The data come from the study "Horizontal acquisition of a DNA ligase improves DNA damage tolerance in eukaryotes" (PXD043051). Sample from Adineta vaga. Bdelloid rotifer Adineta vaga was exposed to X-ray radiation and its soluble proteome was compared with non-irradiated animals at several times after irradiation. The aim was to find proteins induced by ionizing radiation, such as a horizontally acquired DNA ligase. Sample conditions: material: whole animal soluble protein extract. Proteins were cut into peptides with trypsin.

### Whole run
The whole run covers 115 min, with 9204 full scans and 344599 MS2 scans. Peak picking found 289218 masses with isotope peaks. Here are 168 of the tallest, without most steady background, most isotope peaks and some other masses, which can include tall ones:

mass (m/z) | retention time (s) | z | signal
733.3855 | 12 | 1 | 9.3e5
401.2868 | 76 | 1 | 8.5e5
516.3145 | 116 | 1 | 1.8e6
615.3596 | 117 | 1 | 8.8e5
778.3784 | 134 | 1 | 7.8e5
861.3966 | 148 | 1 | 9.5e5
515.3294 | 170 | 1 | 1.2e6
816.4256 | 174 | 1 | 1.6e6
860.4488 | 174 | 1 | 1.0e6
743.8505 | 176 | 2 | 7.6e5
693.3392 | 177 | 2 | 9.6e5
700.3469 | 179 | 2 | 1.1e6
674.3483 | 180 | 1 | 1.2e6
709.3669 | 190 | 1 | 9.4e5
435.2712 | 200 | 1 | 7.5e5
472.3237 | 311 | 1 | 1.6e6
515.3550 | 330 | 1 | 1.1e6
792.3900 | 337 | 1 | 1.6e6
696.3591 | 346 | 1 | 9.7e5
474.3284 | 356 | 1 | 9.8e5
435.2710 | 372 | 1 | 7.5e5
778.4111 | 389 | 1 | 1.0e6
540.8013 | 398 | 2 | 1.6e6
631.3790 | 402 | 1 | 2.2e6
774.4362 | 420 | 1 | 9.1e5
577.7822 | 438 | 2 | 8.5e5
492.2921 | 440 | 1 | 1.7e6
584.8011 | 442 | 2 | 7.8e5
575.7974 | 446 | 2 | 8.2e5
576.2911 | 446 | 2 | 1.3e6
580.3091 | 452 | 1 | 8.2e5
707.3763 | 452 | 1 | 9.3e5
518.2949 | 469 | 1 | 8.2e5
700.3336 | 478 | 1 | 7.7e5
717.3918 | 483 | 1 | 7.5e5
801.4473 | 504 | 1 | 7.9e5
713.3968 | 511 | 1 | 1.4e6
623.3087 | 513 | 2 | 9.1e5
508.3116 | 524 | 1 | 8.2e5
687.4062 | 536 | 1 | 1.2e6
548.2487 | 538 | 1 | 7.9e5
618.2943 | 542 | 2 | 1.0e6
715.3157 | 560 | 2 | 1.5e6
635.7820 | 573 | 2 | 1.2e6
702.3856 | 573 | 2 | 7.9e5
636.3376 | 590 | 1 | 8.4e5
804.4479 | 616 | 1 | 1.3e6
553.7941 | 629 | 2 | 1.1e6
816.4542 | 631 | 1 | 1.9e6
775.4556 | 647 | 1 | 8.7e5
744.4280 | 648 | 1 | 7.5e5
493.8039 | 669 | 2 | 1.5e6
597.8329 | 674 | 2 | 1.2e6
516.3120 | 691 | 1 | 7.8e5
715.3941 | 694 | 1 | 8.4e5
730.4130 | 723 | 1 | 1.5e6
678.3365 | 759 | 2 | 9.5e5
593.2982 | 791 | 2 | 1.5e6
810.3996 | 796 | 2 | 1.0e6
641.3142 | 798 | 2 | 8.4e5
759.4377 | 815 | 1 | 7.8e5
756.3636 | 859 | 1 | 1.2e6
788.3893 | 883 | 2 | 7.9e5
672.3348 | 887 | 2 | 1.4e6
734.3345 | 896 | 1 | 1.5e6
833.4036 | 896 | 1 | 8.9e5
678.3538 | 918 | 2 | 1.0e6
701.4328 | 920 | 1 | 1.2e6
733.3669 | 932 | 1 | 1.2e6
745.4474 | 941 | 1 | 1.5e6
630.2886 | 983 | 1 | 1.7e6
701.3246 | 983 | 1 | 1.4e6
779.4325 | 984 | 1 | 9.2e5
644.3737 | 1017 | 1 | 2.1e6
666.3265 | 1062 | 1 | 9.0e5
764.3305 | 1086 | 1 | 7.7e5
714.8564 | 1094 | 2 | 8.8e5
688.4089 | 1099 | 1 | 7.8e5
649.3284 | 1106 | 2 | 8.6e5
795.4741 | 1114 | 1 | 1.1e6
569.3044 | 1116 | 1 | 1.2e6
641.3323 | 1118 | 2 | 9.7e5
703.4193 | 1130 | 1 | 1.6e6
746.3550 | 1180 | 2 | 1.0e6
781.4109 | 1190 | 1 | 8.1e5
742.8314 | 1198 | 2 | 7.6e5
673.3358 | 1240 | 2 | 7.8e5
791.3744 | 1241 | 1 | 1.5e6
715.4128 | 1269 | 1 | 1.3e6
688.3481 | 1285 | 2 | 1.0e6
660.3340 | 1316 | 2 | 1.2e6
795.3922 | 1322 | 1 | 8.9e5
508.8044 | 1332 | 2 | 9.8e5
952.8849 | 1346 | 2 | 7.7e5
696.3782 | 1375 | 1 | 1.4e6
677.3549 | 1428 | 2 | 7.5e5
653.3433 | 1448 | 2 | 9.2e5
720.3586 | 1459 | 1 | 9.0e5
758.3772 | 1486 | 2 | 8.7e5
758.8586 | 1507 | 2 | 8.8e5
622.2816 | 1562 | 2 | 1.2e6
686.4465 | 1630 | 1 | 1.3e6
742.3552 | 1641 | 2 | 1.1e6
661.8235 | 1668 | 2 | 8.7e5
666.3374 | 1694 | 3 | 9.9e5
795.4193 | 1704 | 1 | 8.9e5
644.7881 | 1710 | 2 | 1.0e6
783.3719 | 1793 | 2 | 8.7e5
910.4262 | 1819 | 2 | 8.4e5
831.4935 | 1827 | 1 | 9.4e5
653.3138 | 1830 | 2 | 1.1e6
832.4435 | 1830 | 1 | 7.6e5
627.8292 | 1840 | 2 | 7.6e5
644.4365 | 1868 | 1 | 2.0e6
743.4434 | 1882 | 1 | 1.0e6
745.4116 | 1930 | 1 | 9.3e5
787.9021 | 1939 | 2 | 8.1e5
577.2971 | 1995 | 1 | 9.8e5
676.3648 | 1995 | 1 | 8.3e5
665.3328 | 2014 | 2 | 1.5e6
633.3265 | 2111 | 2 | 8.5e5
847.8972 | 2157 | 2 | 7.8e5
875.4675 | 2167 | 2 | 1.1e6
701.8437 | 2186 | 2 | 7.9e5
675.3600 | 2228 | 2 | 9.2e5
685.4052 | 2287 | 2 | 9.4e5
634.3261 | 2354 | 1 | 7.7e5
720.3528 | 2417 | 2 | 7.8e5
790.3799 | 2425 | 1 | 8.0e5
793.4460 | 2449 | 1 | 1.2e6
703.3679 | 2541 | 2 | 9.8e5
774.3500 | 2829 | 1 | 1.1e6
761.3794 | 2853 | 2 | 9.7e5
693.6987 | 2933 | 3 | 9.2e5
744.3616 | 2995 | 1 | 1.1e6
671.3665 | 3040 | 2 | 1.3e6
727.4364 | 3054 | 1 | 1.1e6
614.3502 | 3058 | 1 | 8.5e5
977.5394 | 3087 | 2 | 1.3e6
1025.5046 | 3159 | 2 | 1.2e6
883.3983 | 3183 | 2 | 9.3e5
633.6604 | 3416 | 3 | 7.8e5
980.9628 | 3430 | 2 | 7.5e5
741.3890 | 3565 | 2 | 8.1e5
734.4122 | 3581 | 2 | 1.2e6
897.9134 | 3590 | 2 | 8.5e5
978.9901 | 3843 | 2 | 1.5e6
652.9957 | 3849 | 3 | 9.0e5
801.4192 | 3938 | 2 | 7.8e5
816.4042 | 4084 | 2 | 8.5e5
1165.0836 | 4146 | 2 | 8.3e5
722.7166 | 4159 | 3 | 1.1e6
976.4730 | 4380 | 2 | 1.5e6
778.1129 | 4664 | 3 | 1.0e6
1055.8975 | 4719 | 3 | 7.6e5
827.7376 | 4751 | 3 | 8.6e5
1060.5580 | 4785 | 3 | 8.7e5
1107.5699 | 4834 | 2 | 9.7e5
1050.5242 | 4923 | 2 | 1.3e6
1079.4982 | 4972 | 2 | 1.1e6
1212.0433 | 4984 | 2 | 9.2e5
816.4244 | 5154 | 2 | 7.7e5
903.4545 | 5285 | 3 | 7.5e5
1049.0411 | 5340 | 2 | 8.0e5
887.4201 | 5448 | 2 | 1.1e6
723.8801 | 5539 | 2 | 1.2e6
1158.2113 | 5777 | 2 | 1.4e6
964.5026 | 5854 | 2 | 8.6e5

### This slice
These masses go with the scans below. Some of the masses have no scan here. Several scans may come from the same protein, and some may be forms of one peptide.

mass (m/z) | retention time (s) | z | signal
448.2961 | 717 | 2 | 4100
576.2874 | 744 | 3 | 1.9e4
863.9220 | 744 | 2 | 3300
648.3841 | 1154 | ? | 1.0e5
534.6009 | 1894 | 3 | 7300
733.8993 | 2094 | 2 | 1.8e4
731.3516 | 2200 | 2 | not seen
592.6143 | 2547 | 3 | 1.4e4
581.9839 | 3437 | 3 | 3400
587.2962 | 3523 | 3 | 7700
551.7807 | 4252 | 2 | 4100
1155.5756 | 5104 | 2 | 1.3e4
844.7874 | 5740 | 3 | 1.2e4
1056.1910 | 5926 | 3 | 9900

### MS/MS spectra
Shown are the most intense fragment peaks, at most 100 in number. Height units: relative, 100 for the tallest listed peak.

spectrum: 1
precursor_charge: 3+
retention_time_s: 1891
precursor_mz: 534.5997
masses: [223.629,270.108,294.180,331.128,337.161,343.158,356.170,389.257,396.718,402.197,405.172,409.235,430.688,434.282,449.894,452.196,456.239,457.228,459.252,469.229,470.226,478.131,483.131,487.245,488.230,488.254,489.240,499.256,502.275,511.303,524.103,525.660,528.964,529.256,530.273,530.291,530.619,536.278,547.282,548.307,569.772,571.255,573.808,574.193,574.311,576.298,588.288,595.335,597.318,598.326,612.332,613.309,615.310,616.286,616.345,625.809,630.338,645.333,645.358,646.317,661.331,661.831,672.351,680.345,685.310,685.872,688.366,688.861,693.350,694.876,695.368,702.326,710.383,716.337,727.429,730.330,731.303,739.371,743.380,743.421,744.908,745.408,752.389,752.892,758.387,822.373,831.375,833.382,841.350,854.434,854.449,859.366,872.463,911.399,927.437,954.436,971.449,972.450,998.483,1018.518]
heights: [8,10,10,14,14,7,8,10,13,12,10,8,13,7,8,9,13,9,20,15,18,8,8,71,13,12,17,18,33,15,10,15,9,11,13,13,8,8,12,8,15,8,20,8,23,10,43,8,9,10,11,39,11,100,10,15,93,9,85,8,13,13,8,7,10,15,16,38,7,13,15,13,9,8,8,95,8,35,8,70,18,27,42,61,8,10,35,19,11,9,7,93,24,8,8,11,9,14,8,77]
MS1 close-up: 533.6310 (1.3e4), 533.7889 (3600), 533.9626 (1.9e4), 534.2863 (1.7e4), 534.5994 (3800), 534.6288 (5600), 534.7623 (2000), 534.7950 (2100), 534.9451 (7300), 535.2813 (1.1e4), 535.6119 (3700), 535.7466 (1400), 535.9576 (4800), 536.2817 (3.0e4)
Fragment assignments:
b5+ 616.286
b6+ 730.330
b7+ 859.366
y5+ 630.338
b4+ 487.245
y6+ 743.421
a5+ 588.288
y5-NH3+ 613.309
a7+ 831.375
y4+ 502.275
y7+ 872.463
b4-H2O+ 469.229
SEN internal 331.128
QAH internal 337.161
b8+ 972.450
b8-H2O+ 954.436
b7-H2O+ 841.350
y2+ 294.180
AHF internal 356.170
y7-H2O+ 854.449
Top hit: RGWSENEIQAHFK - near certain

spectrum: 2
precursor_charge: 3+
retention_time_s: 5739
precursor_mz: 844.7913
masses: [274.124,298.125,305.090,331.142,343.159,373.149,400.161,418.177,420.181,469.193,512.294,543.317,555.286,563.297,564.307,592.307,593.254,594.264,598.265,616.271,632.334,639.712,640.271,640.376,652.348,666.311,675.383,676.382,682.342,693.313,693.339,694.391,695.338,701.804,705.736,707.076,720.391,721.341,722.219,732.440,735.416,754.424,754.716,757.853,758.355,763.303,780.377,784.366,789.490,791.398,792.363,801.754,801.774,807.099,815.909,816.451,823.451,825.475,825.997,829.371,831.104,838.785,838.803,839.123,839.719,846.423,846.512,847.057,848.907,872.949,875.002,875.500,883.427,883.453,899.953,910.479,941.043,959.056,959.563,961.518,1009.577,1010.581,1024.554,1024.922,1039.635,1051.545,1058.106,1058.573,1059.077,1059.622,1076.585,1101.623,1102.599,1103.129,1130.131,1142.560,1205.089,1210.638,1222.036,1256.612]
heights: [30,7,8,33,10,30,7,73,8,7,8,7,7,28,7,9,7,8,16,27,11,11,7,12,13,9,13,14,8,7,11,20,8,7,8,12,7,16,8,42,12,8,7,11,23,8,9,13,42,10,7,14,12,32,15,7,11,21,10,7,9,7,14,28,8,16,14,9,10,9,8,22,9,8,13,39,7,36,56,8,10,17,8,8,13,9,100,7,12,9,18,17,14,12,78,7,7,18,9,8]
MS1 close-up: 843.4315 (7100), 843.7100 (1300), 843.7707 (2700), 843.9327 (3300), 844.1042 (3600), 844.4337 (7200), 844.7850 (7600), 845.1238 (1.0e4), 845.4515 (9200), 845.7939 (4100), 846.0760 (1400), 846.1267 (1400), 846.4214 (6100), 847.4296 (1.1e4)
Fragment assignments:
y19++ 1058.106
y21++ 1130.131
b4+ 418.177
y17++ 13C 959.563
y13++ 732.440
y7+ 789.490
y17++ 959.056
b3+ 331.142
y22+++ 807.099
b2+ 274.124
precursor-NH3+++ 839.123
b6+ 616.271
y14++ 825.475
y20++ 1101.623
b6-H2O+ 598.265
b15++ 815.909
y9+ 1039.635
b8+ 784.366
PTPAVW internal 652.348
PDVIHL internal 675.383
y18++ 1009.577
GSPT internal 343.159
b9+ 883.427
y15++ 875.002
C[+57.0215]GS internal 305.090
b4-H2O+ 400.161
precursor-H2O+++ 838.785
Top hit: LC[+57.0215]GSPTPAVWPDVIHLPLFATLK - near certain

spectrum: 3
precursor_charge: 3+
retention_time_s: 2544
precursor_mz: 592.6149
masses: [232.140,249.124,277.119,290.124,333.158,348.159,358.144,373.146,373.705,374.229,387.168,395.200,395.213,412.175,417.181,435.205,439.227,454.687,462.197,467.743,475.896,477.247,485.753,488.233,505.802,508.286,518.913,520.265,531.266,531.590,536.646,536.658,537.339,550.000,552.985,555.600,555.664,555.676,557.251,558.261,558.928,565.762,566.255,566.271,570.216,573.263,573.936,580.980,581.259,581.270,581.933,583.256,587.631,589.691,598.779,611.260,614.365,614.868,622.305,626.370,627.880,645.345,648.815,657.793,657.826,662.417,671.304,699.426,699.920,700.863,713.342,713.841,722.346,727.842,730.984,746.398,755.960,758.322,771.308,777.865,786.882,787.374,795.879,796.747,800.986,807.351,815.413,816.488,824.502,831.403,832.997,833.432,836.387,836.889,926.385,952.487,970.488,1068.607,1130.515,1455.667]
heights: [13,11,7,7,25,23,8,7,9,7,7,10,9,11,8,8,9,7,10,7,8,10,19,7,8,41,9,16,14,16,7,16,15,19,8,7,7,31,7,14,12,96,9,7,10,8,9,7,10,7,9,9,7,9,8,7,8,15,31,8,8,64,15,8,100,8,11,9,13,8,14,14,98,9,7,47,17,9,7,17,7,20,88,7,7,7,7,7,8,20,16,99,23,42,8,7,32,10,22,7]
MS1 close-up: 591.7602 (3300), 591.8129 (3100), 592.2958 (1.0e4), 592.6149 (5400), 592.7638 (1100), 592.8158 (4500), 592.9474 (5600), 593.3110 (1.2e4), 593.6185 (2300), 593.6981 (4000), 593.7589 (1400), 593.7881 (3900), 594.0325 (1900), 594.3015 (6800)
Fragment assignments:
y11++ 657.826
y7+ 833.432
y12++ 722.346
y9++ 565.762
y13++ 795.879
y5+ 645.345
y6+ 746.398
y4+ 508.286
y8+ 970.488
y10++ 622.305
b3+ 333.158
AFE internal 348.159
y9+ 1130.515
y14++ 831.403
y13-NH3++ 787.374
y8++ 485.753
y11-H2O++ 648.815
y12-NH3++ 713.841
y12-H2O++ 713.342
y2+ 232.140
FE-CO internal 249.124
b4+ 462.197
y3+ 395.200
y6++ 373.705
b10++ 566.255
b8-NH3+ 926.385
FE internal 277.119
b10-H2O++ 557.251
y13-H2O++ 786.882
y7-H2O+ 815.413
y8-H2O+ 952.487
Top hit: NAFEALC[+57.0215]HSTHLYGR - near certain

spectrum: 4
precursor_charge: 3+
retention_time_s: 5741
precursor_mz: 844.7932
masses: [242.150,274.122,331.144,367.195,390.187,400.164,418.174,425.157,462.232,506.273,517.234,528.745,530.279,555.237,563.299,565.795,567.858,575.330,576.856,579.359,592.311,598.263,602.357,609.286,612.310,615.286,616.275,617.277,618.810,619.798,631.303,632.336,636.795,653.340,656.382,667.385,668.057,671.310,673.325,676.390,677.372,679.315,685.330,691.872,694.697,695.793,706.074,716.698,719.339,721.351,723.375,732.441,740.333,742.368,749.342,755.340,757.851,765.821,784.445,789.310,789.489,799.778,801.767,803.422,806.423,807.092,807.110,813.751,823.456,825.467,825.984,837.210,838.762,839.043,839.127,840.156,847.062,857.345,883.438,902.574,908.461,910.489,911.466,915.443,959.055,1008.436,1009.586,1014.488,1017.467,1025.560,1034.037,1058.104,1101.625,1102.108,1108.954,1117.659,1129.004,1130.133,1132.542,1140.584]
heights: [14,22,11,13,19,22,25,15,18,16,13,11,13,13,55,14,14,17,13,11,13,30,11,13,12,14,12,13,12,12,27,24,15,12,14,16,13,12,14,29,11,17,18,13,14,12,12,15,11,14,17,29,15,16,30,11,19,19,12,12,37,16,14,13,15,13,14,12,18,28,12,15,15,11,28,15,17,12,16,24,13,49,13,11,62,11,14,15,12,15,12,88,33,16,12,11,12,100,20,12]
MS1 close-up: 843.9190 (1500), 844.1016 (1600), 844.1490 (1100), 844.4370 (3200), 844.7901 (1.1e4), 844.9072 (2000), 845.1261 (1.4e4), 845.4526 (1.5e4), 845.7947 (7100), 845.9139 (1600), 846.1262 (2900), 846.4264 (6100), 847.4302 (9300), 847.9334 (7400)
Same precursor as scan 2 and at about the same time. The peaks in common include scan 2's y7+, y13++, y14++, y17++, y18++, y19++, y20++ and y21++.
Fragment assignments:
y21++ 1130.133
y19++ 1058.104
y17++ 959.055
y7+ 789.489
y20++ 1101.625
b6-H2O+ 598.263
y13++ 732.441
precursor-NH3+++ 839.127
y14++ 825.467
b4+ 418.174
y8+ 902.574
b2+ 274.122
b4-H2O+ 400.164
b9+ 883.438
y18++ 1009.586
y10-H2O++ 567.858
y10++ 576.856
b6+ 616.275
b3+ 331.144
y5+ 579.359
Top hit: LC[+57.0215]GSPTPAVWPDVIHLPLFATLK - near certain

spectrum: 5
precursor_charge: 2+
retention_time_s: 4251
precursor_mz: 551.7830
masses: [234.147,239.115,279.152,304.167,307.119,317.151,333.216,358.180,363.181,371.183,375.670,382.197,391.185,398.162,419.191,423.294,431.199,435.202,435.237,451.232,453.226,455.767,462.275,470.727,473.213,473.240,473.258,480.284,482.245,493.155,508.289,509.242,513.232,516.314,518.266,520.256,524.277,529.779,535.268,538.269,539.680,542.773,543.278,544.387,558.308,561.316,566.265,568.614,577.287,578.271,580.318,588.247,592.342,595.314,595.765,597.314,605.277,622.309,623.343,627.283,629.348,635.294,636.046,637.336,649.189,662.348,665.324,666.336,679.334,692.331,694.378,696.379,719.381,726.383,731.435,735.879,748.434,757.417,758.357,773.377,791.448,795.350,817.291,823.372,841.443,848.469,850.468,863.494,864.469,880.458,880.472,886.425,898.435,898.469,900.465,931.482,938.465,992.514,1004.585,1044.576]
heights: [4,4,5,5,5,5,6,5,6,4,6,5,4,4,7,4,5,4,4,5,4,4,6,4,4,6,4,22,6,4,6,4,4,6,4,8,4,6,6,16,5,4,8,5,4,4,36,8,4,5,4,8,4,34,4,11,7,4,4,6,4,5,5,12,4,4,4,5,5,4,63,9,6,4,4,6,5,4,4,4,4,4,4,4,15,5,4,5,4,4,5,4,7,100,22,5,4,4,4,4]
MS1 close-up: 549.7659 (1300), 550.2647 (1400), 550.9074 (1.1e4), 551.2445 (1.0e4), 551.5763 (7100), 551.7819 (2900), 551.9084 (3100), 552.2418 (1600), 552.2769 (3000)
Fragment assignments:
y8+ 898.469
y6+ 694.378
y5+ 595.314
y4+ 480.284
y7+ 841.443
precursor-NH3++ 543.278
b6-H2O+ 605.277
y3+ 333.216
y4-H2O+ 462.275
GFV internal 304.167
y8-H2O+ 880.458
b4-H2O+ 391.185
precursor-H2O++ 542.773
y2+ 234.147
FVDF internal 509.242
Top hit: GFGFVDFVSK - near certain

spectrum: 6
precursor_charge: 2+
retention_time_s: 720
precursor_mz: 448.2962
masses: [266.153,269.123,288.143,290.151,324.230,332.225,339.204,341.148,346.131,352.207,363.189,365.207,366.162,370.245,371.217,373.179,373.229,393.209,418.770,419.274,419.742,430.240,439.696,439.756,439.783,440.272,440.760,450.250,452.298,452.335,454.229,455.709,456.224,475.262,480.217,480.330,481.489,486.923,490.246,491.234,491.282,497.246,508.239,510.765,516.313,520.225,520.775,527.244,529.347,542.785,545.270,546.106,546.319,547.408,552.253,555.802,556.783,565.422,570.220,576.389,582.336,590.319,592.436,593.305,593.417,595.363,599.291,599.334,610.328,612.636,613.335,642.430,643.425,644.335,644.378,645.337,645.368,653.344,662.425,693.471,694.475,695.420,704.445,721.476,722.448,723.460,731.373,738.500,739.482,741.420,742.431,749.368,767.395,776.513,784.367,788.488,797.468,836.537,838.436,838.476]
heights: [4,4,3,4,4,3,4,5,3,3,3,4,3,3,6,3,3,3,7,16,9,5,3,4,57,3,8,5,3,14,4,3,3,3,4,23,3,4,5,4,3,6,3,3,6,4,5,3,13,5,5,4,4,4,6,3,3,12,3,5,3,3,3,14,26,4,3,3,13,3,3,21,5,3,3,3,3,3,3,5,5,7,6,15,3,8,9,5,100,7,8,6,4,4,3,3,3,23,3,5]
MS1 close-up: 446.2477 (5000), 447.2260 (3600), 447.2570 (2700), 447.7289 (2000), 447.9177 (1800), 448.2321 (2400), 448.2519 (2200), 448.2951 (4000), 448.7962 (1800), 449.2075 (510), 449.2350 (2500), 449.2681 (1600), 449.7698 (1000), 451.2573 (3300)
Fragment assignments:
y6+ 739.482
precursor-NH3++ 439.783
b5+ 593.417
b4+ 480.330
y5+ 642.430
b6+ 721.476
a4+ 452.335
y4+ 529.347
a5+ 565.422
b6-NH3+ 704.445
b5-NH3+ 576.389
PLI internal 324.230
y6++ 370.245
Top hit: RPLILQR - very likely

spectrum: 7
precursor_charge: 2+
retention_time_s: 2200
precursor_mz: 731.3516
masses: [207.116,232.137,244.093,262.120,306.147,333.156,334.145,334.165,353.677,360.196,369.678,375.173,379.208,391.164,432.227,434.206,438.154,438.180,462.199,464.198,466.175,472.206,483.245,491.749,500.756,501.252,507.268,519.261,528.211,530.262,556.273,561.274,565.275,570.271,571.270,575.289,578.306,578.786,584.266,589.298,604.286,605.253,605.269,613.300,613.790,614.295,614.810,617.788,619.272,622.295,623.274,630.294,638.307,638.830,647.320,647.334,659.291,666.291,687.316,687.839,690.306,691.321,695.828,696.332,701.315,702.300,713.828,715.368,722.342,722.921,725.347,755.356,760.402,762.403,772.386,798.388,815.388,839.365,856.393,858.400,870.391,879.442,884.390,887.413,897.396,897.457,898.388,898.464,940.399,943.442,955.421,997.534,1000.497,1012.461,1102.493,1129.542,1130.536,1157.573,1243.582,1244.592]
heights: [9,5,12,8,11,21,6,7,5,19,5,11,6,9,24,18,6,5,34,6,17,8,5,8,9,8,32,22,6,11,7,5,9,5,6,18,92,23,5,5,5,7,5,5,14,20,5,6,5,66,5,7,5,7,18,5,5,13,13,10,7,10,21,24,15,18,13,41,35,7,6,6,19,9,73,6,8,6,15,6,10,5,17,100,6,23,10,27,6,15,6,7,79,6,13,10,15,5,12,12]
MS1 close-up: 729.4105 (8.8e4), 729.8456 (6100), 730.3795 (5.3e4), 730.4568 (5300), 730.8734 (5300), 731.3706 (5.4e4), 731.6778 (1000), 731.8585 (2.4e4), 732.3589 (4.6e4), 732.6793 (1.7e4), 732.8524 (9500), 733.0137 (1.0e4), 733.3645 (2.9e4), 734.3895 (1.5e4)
Fragment assignments:
y8+ 887.413
y5+ 578.306
y9+ 1000.497
y7+ 772.386
y11++ 622.295
y6+ 715.368
precursor-H2O++ 722.342
b4+ 462.199
y4+ 507.268
y12++ 13C 696.332
y12++ 695.828
b3+ 333.156
y3+ 360.196
a4+ 434.206
b5+ 575.289
b8+ 884.390
a8+ 856.393
b10+ 1102.493
y12-NH3++ 687.316
NE internal 244.093
y11+ 13C 1244.592
y11+ 1243.582
y10+ 1129.542
y8-NH3+ 870.391
FNE internal 391.164
y10++ 565.275
y9++ 500.756
FN internal 262.120
y9-H2O++ 491.749
NELD internal 472.206
y10-H2O++ 556.273
b6+ 690.306
y7-NH3+ 755.356
b9+ 955.421
y5-NH3+ 561.274
y2+ 232.137
Top hit: AFNELDGHAFQGR - near certain

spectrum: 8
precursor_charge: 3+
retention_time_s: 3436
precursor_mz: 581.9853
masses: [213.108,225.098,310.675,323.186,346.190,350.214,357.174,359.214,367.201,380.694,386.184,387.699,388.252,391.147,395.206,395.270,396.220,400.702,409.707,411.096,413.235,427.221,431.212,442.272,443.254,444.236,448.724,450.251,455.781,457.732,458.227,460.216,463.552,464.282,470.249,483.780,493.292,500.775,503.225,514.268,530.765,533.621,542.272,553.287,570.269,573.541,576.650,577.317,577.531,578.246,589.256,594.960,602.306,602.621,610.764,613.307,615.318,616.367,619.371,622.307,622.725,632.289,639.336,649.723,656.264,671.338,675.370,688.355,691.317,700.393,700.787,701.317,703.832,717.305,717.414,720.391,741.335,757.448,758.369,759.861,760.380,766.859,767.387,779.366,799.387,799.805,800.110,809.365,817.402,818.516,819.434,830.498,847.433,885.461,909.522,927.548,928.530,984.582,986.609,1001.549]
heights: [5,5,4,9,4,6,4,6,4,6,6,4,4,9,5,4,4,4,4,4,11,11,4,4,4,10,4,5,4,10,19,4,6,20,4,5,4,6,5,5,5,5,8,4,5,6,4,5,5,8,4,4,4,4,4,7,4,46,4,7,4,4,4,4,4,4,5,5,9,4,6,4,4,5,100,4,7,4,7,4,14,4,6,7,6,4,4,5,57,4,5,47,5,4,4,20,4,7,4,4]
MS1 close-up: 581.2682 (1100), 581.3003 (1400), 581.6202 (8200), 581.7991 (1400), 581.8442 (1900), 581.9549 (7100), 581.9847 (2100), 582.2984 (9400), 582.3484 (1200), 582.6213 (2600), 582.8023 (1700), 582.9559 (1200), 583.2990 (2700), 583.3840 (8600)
Fragment assignments:
y6+ 717.414
b7+ 817.402
y7+ 830.498
y5+ 616.367
y8+ 927.548
y8++ 464.282
TDLQ internal 458.227
b6+ 760.380
PITD internal 427.221
b3+ 413.235
b8++ 457.732
b4+ 542.272
y9+ 984.582
b11++ 622.307
b5+ 613.307
b7-H2O+ 799.387
b6++ 380.694
y6++ 359.214
y9-H2O++ 483.780
b9++ 514.268
b8-H2O++ 448.724
y6-NH3+ 700.393
DLQ internal 357.174
y8-H2O+ 909.522
y3+ 388.252
Top hit: KHFEAFGPITDLQLK - near certain

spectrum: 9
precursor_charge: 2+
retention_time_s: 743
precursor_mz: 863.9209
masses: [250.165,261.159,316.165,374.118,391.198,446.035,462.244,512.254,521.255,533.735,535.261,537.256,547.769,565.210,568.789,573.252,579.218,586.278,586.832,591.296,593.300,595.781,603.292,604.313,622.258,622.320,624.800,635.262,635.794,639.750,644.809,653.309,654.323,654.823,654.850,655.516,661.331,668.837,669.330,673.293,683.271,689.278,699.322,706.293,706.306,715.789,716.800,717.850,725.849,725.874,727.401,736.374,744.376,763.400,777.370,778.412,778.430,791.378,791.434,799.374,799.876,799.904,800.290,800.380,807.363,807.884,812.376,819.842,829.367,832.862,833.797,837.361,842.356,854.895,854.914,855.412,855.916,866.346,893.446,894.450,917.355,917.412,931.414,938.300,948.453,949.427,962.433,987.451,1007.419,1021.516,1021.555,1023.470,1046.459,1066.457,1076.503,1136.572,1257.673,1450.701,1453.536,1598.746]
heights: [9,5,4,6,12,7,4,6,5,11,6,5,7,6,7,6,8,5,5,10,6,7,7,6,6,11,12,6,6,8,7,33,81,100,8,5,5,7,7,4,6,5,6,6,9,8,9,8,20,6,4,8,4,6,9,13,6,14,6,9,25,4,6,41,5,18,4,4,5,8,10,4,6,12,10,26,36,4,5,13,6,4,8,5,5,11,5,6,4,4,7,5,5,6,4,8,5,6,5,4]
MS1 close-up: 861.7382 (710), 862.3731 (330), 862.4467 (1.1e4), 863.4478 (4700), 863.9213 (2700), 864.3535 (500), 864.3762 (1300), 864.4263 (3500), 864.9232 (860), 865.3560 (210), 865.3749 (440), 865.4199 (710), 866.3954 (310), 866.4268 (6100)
Fragment assignments:
precursor-NH3++ 13C 855.916
precursor-NH3++ 855.412
y12++ 725.849
y6+ 778.412
b3+ 391.198
y10-NH3++ 624.800
y5+ 622.320
b8+ 949.427
precursor-H2O++ 854.914
b6+ 706.306
y9+ 1136.572
b8-H2O+ 931.414
y9++ 568.789
y11++ 668.837
y8+ 1021.555
y5-H2O+ 604.313
y12+ 1450.701
y2+ 261.159
b6-NH3+ 689.278
y7+ 893.446
b4+ 462.244
Top hit: LYNAEDKDRPYTNK - near certain

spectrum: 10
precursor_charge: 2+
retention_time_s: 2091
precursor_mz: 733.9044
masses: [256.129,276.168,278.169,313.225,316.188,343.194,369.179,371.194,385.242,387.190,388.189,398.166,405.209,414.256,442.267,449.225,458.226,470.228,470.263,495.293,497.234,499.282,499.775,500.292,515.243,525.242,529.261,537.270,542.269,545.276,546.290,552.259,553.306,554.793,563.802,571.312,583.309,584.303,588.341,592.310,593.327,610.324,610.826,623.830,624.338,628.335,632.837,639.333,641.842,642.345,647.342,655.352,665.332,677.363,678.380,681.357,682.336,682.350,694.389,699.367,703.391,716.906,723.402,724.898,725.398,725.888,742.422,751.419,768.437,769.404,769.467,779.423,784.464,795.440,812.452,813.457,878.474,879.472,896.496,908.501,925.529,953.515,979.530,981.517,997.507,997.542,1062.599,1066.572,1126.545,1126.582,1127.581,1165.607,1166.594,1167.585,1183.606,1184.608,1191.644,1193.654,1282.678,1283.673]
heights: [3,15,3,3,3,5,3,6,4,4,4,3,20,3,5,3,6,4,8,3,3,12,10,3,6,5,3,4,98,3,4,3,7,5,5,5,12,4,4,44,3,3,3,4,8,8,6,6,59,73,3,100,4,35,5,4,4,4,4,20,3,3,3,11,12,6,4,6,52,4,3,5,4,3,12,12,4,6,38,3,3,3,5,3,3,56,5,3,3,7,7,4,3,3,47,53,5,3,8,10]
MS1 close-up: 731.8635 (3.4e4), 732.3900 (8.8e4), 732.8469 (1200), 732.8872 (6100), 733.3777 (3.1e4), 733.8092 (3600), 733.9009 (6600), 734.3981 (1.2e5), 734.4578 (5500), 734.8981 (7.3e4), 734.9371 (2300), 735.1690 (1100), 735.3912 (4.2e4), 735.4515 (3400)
Fragment assignments:
y5+ 655.352
y4+ 542.269
y11++ 13C 642.345
y11++ 641.842
y8+ 997.542
y10+ 13C 1184.608
y6+ 768.437
y10+ 1183.606
y10++ 592.310
y7+ 896.496
y12++ 677.363
y3+ 405.209
b7+ 699.367
y2+ 276.168
y8++ 499.282
b8+ 13C 813.457
b8+ 812.452
y10-H2O++ 583.309
precursor-NH3++ 725.398
precursor-H2O++ 724.898
y11+ 13C 1283.673
y11+ 1282.678
b5+ 470.263
y9+ 13C 1127.581
y9+ 1126.582
b6-H2O+ 553.306
y7-NH3+ 879.472
y11-H2O++ 632.837
y6-NH3+ 751.419
y8-H2O+ 979.530
a5+ 442.267
y9-H2O++ 554.793
y4-NH3+ 525.242
y9++ 563.802
b6+ 571.312
b10+ 1062.599
b11+ 1191.644
y7-H2O+ 878.474
b7-H2O+ 681.357
y10-H2O+ 1165.607
y3-NH3+ 388.189
VGET internal 387.190
b7-NH3+ 682.336
b8-NH3+ 795.440
b9-NH3+ 908.501
b9+ 925.529
y10-NH3+ 1166.594
Top hit: LAVGETQIIHETR - near certain

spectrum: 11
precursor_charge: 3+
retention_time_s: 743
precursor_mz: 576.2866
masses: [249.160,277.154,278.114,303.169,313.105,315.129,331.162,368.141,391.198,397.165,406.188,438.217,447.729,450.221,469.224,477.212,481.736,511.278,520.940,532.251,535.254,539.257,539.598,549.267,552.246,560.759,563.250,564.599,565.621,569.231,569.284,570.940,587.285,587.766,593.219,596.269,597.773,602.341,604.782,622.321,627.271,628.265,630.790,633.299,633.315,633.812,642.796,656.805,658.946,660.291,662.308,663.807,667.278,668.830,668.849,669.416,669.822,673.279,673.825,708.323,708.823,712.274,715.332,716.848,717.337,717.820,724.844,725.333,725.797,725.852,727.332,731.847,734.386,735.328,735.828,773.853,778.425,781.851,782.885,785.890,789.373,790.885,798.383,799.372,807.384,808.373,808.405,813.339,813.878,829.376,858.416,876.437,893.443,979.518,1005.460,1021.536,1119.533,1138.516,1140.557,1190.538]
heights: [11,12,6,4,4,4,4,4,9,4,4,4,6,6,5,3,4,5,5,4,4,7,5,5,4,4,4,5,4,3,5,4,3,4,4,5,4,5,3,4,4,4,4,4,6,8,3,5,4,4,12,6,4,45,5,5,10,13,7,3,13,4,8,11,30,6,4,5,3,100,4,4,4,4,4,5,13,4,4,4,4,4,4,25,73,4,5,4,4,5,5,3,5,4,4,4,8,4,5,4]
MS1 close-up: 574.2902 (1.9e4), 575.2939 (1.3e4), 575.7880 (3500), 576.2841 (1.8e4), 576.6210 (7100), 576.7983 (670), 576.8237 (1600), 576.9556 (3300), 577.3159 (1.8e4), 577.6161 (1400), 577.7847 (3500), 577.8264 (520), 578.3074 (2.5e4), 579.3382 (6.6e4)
The same neutral mass as scan 9, in a different charge state and at about the same time. Shared peaks include that scan's b3+, y5+, y6+, y7+, y8+, y11++ and y12++.
Fragment assignments:
y12++ 725.852
y13++ 807.384
y11++ 668.830
y12-NH3++ 717.337
y6+ 778.425
b2+ 277.154
y12-H2O++ 716.848
a2+ 249.160
b3+ 391.198
y10++ 13C 633.812
y9-NH3+ 1119.533
y10++ 633.315
YN internal 278.114
b12-NH3++ 725.333
y7+ 893.443
y8++ 511.278
y13-H2O++ 798.383
y5+ 622.321
DRPY internal 532.251
y8+ 1021.536
NAE internal 315.129
b12-H2O++ 724.844
y7-H2O++ 438.217
b13++ 790.885
y7-NH3+ 876.437
Top hit: LYNAEDKDRPYTNK - near certain

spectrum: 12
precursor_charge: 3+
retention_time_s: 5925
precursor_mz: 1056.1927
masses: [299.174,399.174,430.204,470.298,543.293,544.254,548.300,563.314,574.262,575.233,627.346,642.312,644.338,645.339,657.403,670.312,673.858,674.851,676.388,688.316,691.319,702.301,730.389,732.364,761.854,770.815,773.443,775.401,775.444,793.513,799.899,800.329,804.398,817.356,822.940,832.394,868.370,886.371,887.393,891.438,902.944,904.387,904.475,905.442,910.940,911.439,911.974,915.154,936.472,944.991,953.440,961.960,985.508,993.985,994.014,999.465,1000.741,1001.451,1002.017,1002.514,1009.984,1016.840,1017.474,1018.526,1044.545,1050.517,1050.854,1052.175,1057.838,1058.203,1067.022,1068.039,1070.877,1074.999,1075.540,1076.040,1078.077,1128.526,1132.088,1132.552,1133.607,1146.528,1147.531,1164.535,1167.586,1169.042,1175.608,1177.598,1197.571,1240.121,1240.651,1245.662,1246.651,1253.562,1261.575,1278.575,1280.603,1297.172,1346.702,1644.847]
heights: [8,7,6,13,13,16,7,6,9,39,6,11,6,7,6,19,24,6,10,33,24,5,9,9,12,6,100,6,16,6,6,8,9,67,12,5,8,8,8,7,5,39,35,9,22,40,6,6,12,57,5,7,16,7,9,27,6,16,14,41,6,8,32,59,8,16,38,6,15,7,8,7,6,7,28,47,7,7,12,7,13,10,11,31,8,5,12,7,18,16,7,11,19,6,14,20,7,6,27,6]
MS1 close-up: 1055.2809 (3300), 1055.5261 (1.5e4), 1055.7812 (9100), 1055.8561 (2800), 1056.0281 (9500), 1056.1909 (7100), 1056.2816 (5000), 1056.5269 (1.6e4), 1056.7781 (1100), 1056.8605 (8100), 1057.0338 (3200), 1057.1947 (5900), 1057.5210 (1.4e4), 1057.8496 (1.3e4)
Fragment assignments:
y7+ 773.443
b7+ 817.356
y9+ 1018.526
b5+ 575.233
precursor-NH3+++ 13C 1050.854
y8+ 904.475
b6+ 688.316
b6-H2O+ 670.312
y22++ 1240.121
precursor-NH3+++ 1050.517
PFGQI internal 543.293
y21++ 1175.608
y6+ 676.388
b7-NH3+ 800.329
GQI internal 299.174
PFGQIT internal 644.338
Top hit: TTEQDLENLFNPFGQITSINMPIDSLTK - very likely

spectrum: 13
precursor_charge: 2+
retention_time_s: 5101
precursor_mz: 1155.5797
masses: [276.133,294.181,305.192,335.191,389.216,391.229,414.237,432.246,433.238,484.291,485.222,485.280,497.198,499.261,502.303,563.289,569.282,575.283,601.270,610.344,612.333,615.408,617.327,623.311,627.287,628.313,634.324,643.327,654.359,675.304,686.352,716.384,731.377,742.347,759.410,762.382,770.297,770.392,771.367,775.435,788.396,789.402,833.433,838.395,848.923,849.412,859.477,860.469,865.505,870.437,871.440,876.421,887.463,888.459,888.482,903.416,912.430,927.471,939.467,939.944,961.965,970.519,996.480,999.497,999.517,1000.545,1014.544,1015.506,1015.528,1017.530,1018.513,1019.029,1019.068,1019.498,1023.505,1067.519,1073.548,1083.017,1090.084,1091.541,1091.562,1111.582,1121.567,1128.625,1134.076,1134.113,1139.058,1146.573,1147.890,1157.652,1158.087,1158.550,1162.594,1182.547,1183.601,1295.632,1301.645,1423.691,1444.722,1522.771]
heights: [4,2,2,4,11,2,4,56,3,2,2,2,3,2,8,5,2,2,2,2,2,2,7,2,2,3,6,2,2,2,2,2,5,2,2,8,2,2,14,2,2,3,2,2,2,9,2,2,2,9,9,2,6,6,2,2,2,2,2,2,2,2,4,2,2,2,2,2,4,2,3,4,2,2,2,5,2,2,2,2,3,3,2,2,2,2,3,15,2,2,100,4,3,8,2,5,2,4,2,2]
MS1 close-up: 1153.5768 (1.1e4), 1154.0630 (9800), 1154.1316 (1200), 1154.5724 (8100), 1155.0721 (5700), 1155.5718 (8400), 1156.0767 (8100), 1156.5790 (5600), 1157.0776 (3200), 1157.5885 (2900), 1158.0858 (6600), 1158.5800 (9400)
Fragment assignments:
precursor-H2O++ 1146.573
b7-NH3+ 771.367
b3+ 389.216
b8-NH3+ 13C 871.440
b8-NH3+ 870.437
y11+ 1182.547
b4+ 502.303
b5+ 617.327
b8+ 13C 888.459
b8+ 887.463
y10+ 1067.519
y12+ 1295.632
b6+ 731.377
y13+ 1423.691
b9+ 1015.528
b2+ 276.133
b10-NH3+ 1111.582
y20++ 1091.562
b4-H2O+ 484.291
b4-NH3+ 485.280
b7+ 788.396
b7-H2O+ 770.392
b10+ 1128.625
y8+ 833.433
y14+ 1522.771
Top hit: QFLIDNGVQLDSFSQALSTAK[+27.9949] - long shot or QFLIDNGVQLDSFS[+27.9949]QALSTAK - long shot or QFLIDNGVQLDSFSQALS[+27.9949]TAK - long shot or QFLIDNGVQLDSFSQALST[+27.9949]AK - long shot
Too few site-determining ions to place the modification firmly.

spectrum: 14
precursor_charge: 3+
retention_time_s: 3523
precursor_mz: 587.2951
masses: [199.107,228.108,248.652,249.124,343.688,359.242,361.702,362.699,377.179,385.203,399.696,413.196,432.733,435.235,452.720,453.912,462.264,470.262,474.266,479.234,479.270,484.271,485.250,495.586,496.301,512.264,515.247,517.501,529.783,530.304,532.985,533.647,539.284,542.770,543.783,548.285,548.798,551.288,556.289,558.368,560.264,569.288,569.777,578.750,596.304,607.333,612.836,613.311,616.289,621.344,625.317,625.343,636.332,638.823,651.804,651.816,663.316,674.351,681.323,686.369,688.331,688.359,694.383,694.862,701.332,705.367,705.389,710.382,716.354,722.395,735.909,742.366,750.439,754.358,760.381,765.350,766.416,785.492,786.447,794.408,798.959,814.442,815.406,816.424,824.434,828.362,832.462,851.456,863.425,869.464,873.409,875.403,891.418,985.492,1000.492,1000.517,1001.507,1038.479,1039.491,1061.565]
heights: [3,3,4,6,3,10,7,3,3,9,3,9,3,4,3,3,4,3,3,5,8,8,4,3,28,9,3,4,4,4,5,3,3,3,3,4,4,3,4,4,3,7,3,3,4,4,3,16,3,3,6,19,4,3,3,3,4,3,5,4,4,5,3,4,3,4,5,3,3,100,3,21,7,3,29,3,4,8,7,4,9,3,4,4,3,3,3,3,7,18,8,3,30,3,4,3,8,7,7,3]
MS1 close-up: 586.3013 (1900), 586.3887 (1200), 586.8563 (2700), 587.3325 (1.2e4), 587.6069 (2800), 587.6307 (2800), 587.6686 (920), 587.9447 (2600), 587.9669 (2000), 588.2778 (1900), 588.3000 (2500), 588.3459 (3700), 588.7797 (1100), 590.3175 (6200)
Fragment assignments:
y6+ 722.395
b8+ 891.418
b7+ 760.381
y4+ 496.301
b7-H2O+ 742.366
y5+ 625.343
y7+ 869.464
b6+ 613.311
y3+ 359.242
b4+ 413.196
b5+ 512.264
y4-NH3+ 479.270
b8-H2O+ 873.409
a5+ 484.271
y6++ 361.702
a8+ 863.425
b9+ 1038.479
TF internal 249.124
VTFM internal 479.234
y4++ 248.652
PEHAL internal 548.285
y5-H2O+ 607.333
HVTF internal 485.250
y6-NH3+ 705.367
y7++ 435.235
b12++ 701.332
y12+++ 495.586
y11++ 674.351
y7-H2O+ 851.456
Top hit: GFAHVTFMFPEHALR - near certain

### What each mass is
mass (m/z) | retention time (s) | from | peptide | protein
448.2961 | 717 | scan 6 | RPLILQR | Protein kinase domain-containing protein (A0A814X7T1)
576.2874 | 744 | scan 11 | LYNAEDKDRPYTNK | a variant or close relative of Protein kinase domain-containing protein (A0A814X7T1)
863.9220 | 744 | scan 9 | LYNAEDKDRPYTNK | a variant or close relative of Protein kinase domain-containing protein (A0A814X7T1)
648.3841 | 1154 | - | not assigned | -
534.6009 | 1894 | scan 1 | RGWSENEIQAHFK | Protein kinase domain-containing protein (A0A814X7T1)
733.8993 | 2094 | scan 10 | LAVGETQIIHETR | RRM domain-containing protein (A0A815CDL2)
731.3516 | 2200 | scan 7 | AFNELDGHAFQGR | RRM domain-containing protein (A0A815CDL2)
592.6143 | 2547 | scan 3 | NAFEALC[+57.0215]HSTHLYGR | RRM domain-containing protein (A0A815CDL2)
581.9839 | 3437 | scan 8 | KHFEAFGPITDLQLK | RRM domain-containing protein (A0A815CDL2)
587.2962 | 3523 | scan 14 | GFAHVTFMFPEHALR | RRM domain-containing protein (A0A815CDL2)
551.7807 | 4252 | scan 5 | GFGFVDFVSK | RRM domain-containing protein (A0A815CDL2)
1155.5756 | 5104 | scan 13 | QFLIDNGVQLDSFSQALSTAK[+27.9949] (site uncertain) | RRM domain-containing protein (A0A815CDL2)
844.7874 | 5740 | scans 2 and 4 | LC[+57.0215]GSPTPAVWPDVIHLPLFATLK | Protein kinase domain-containing protein (A0A814X7T1)
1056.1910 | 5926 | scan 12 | TTEQDLENLFNPFGQITSINMPIDSLTK | a variant or close relative of RRM domain-containing protein (A0A815CDL2)

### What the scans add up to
- Scans 1, 2, 4, 6, 9 and 11: 4 peptides of Protein kinase domain-containing protein (EDS130_LOCUS25970, A0A814X7T1, Adineta ricciae) or of its close relatives.
- Scans 3, 5, 7, 8, 10, 12, 13 and 14: 8 peptides of RRM domain-containing protein (EDS130_LOCUS29614, A0A815CDL2, Adineta ricciae) or of its close relatives.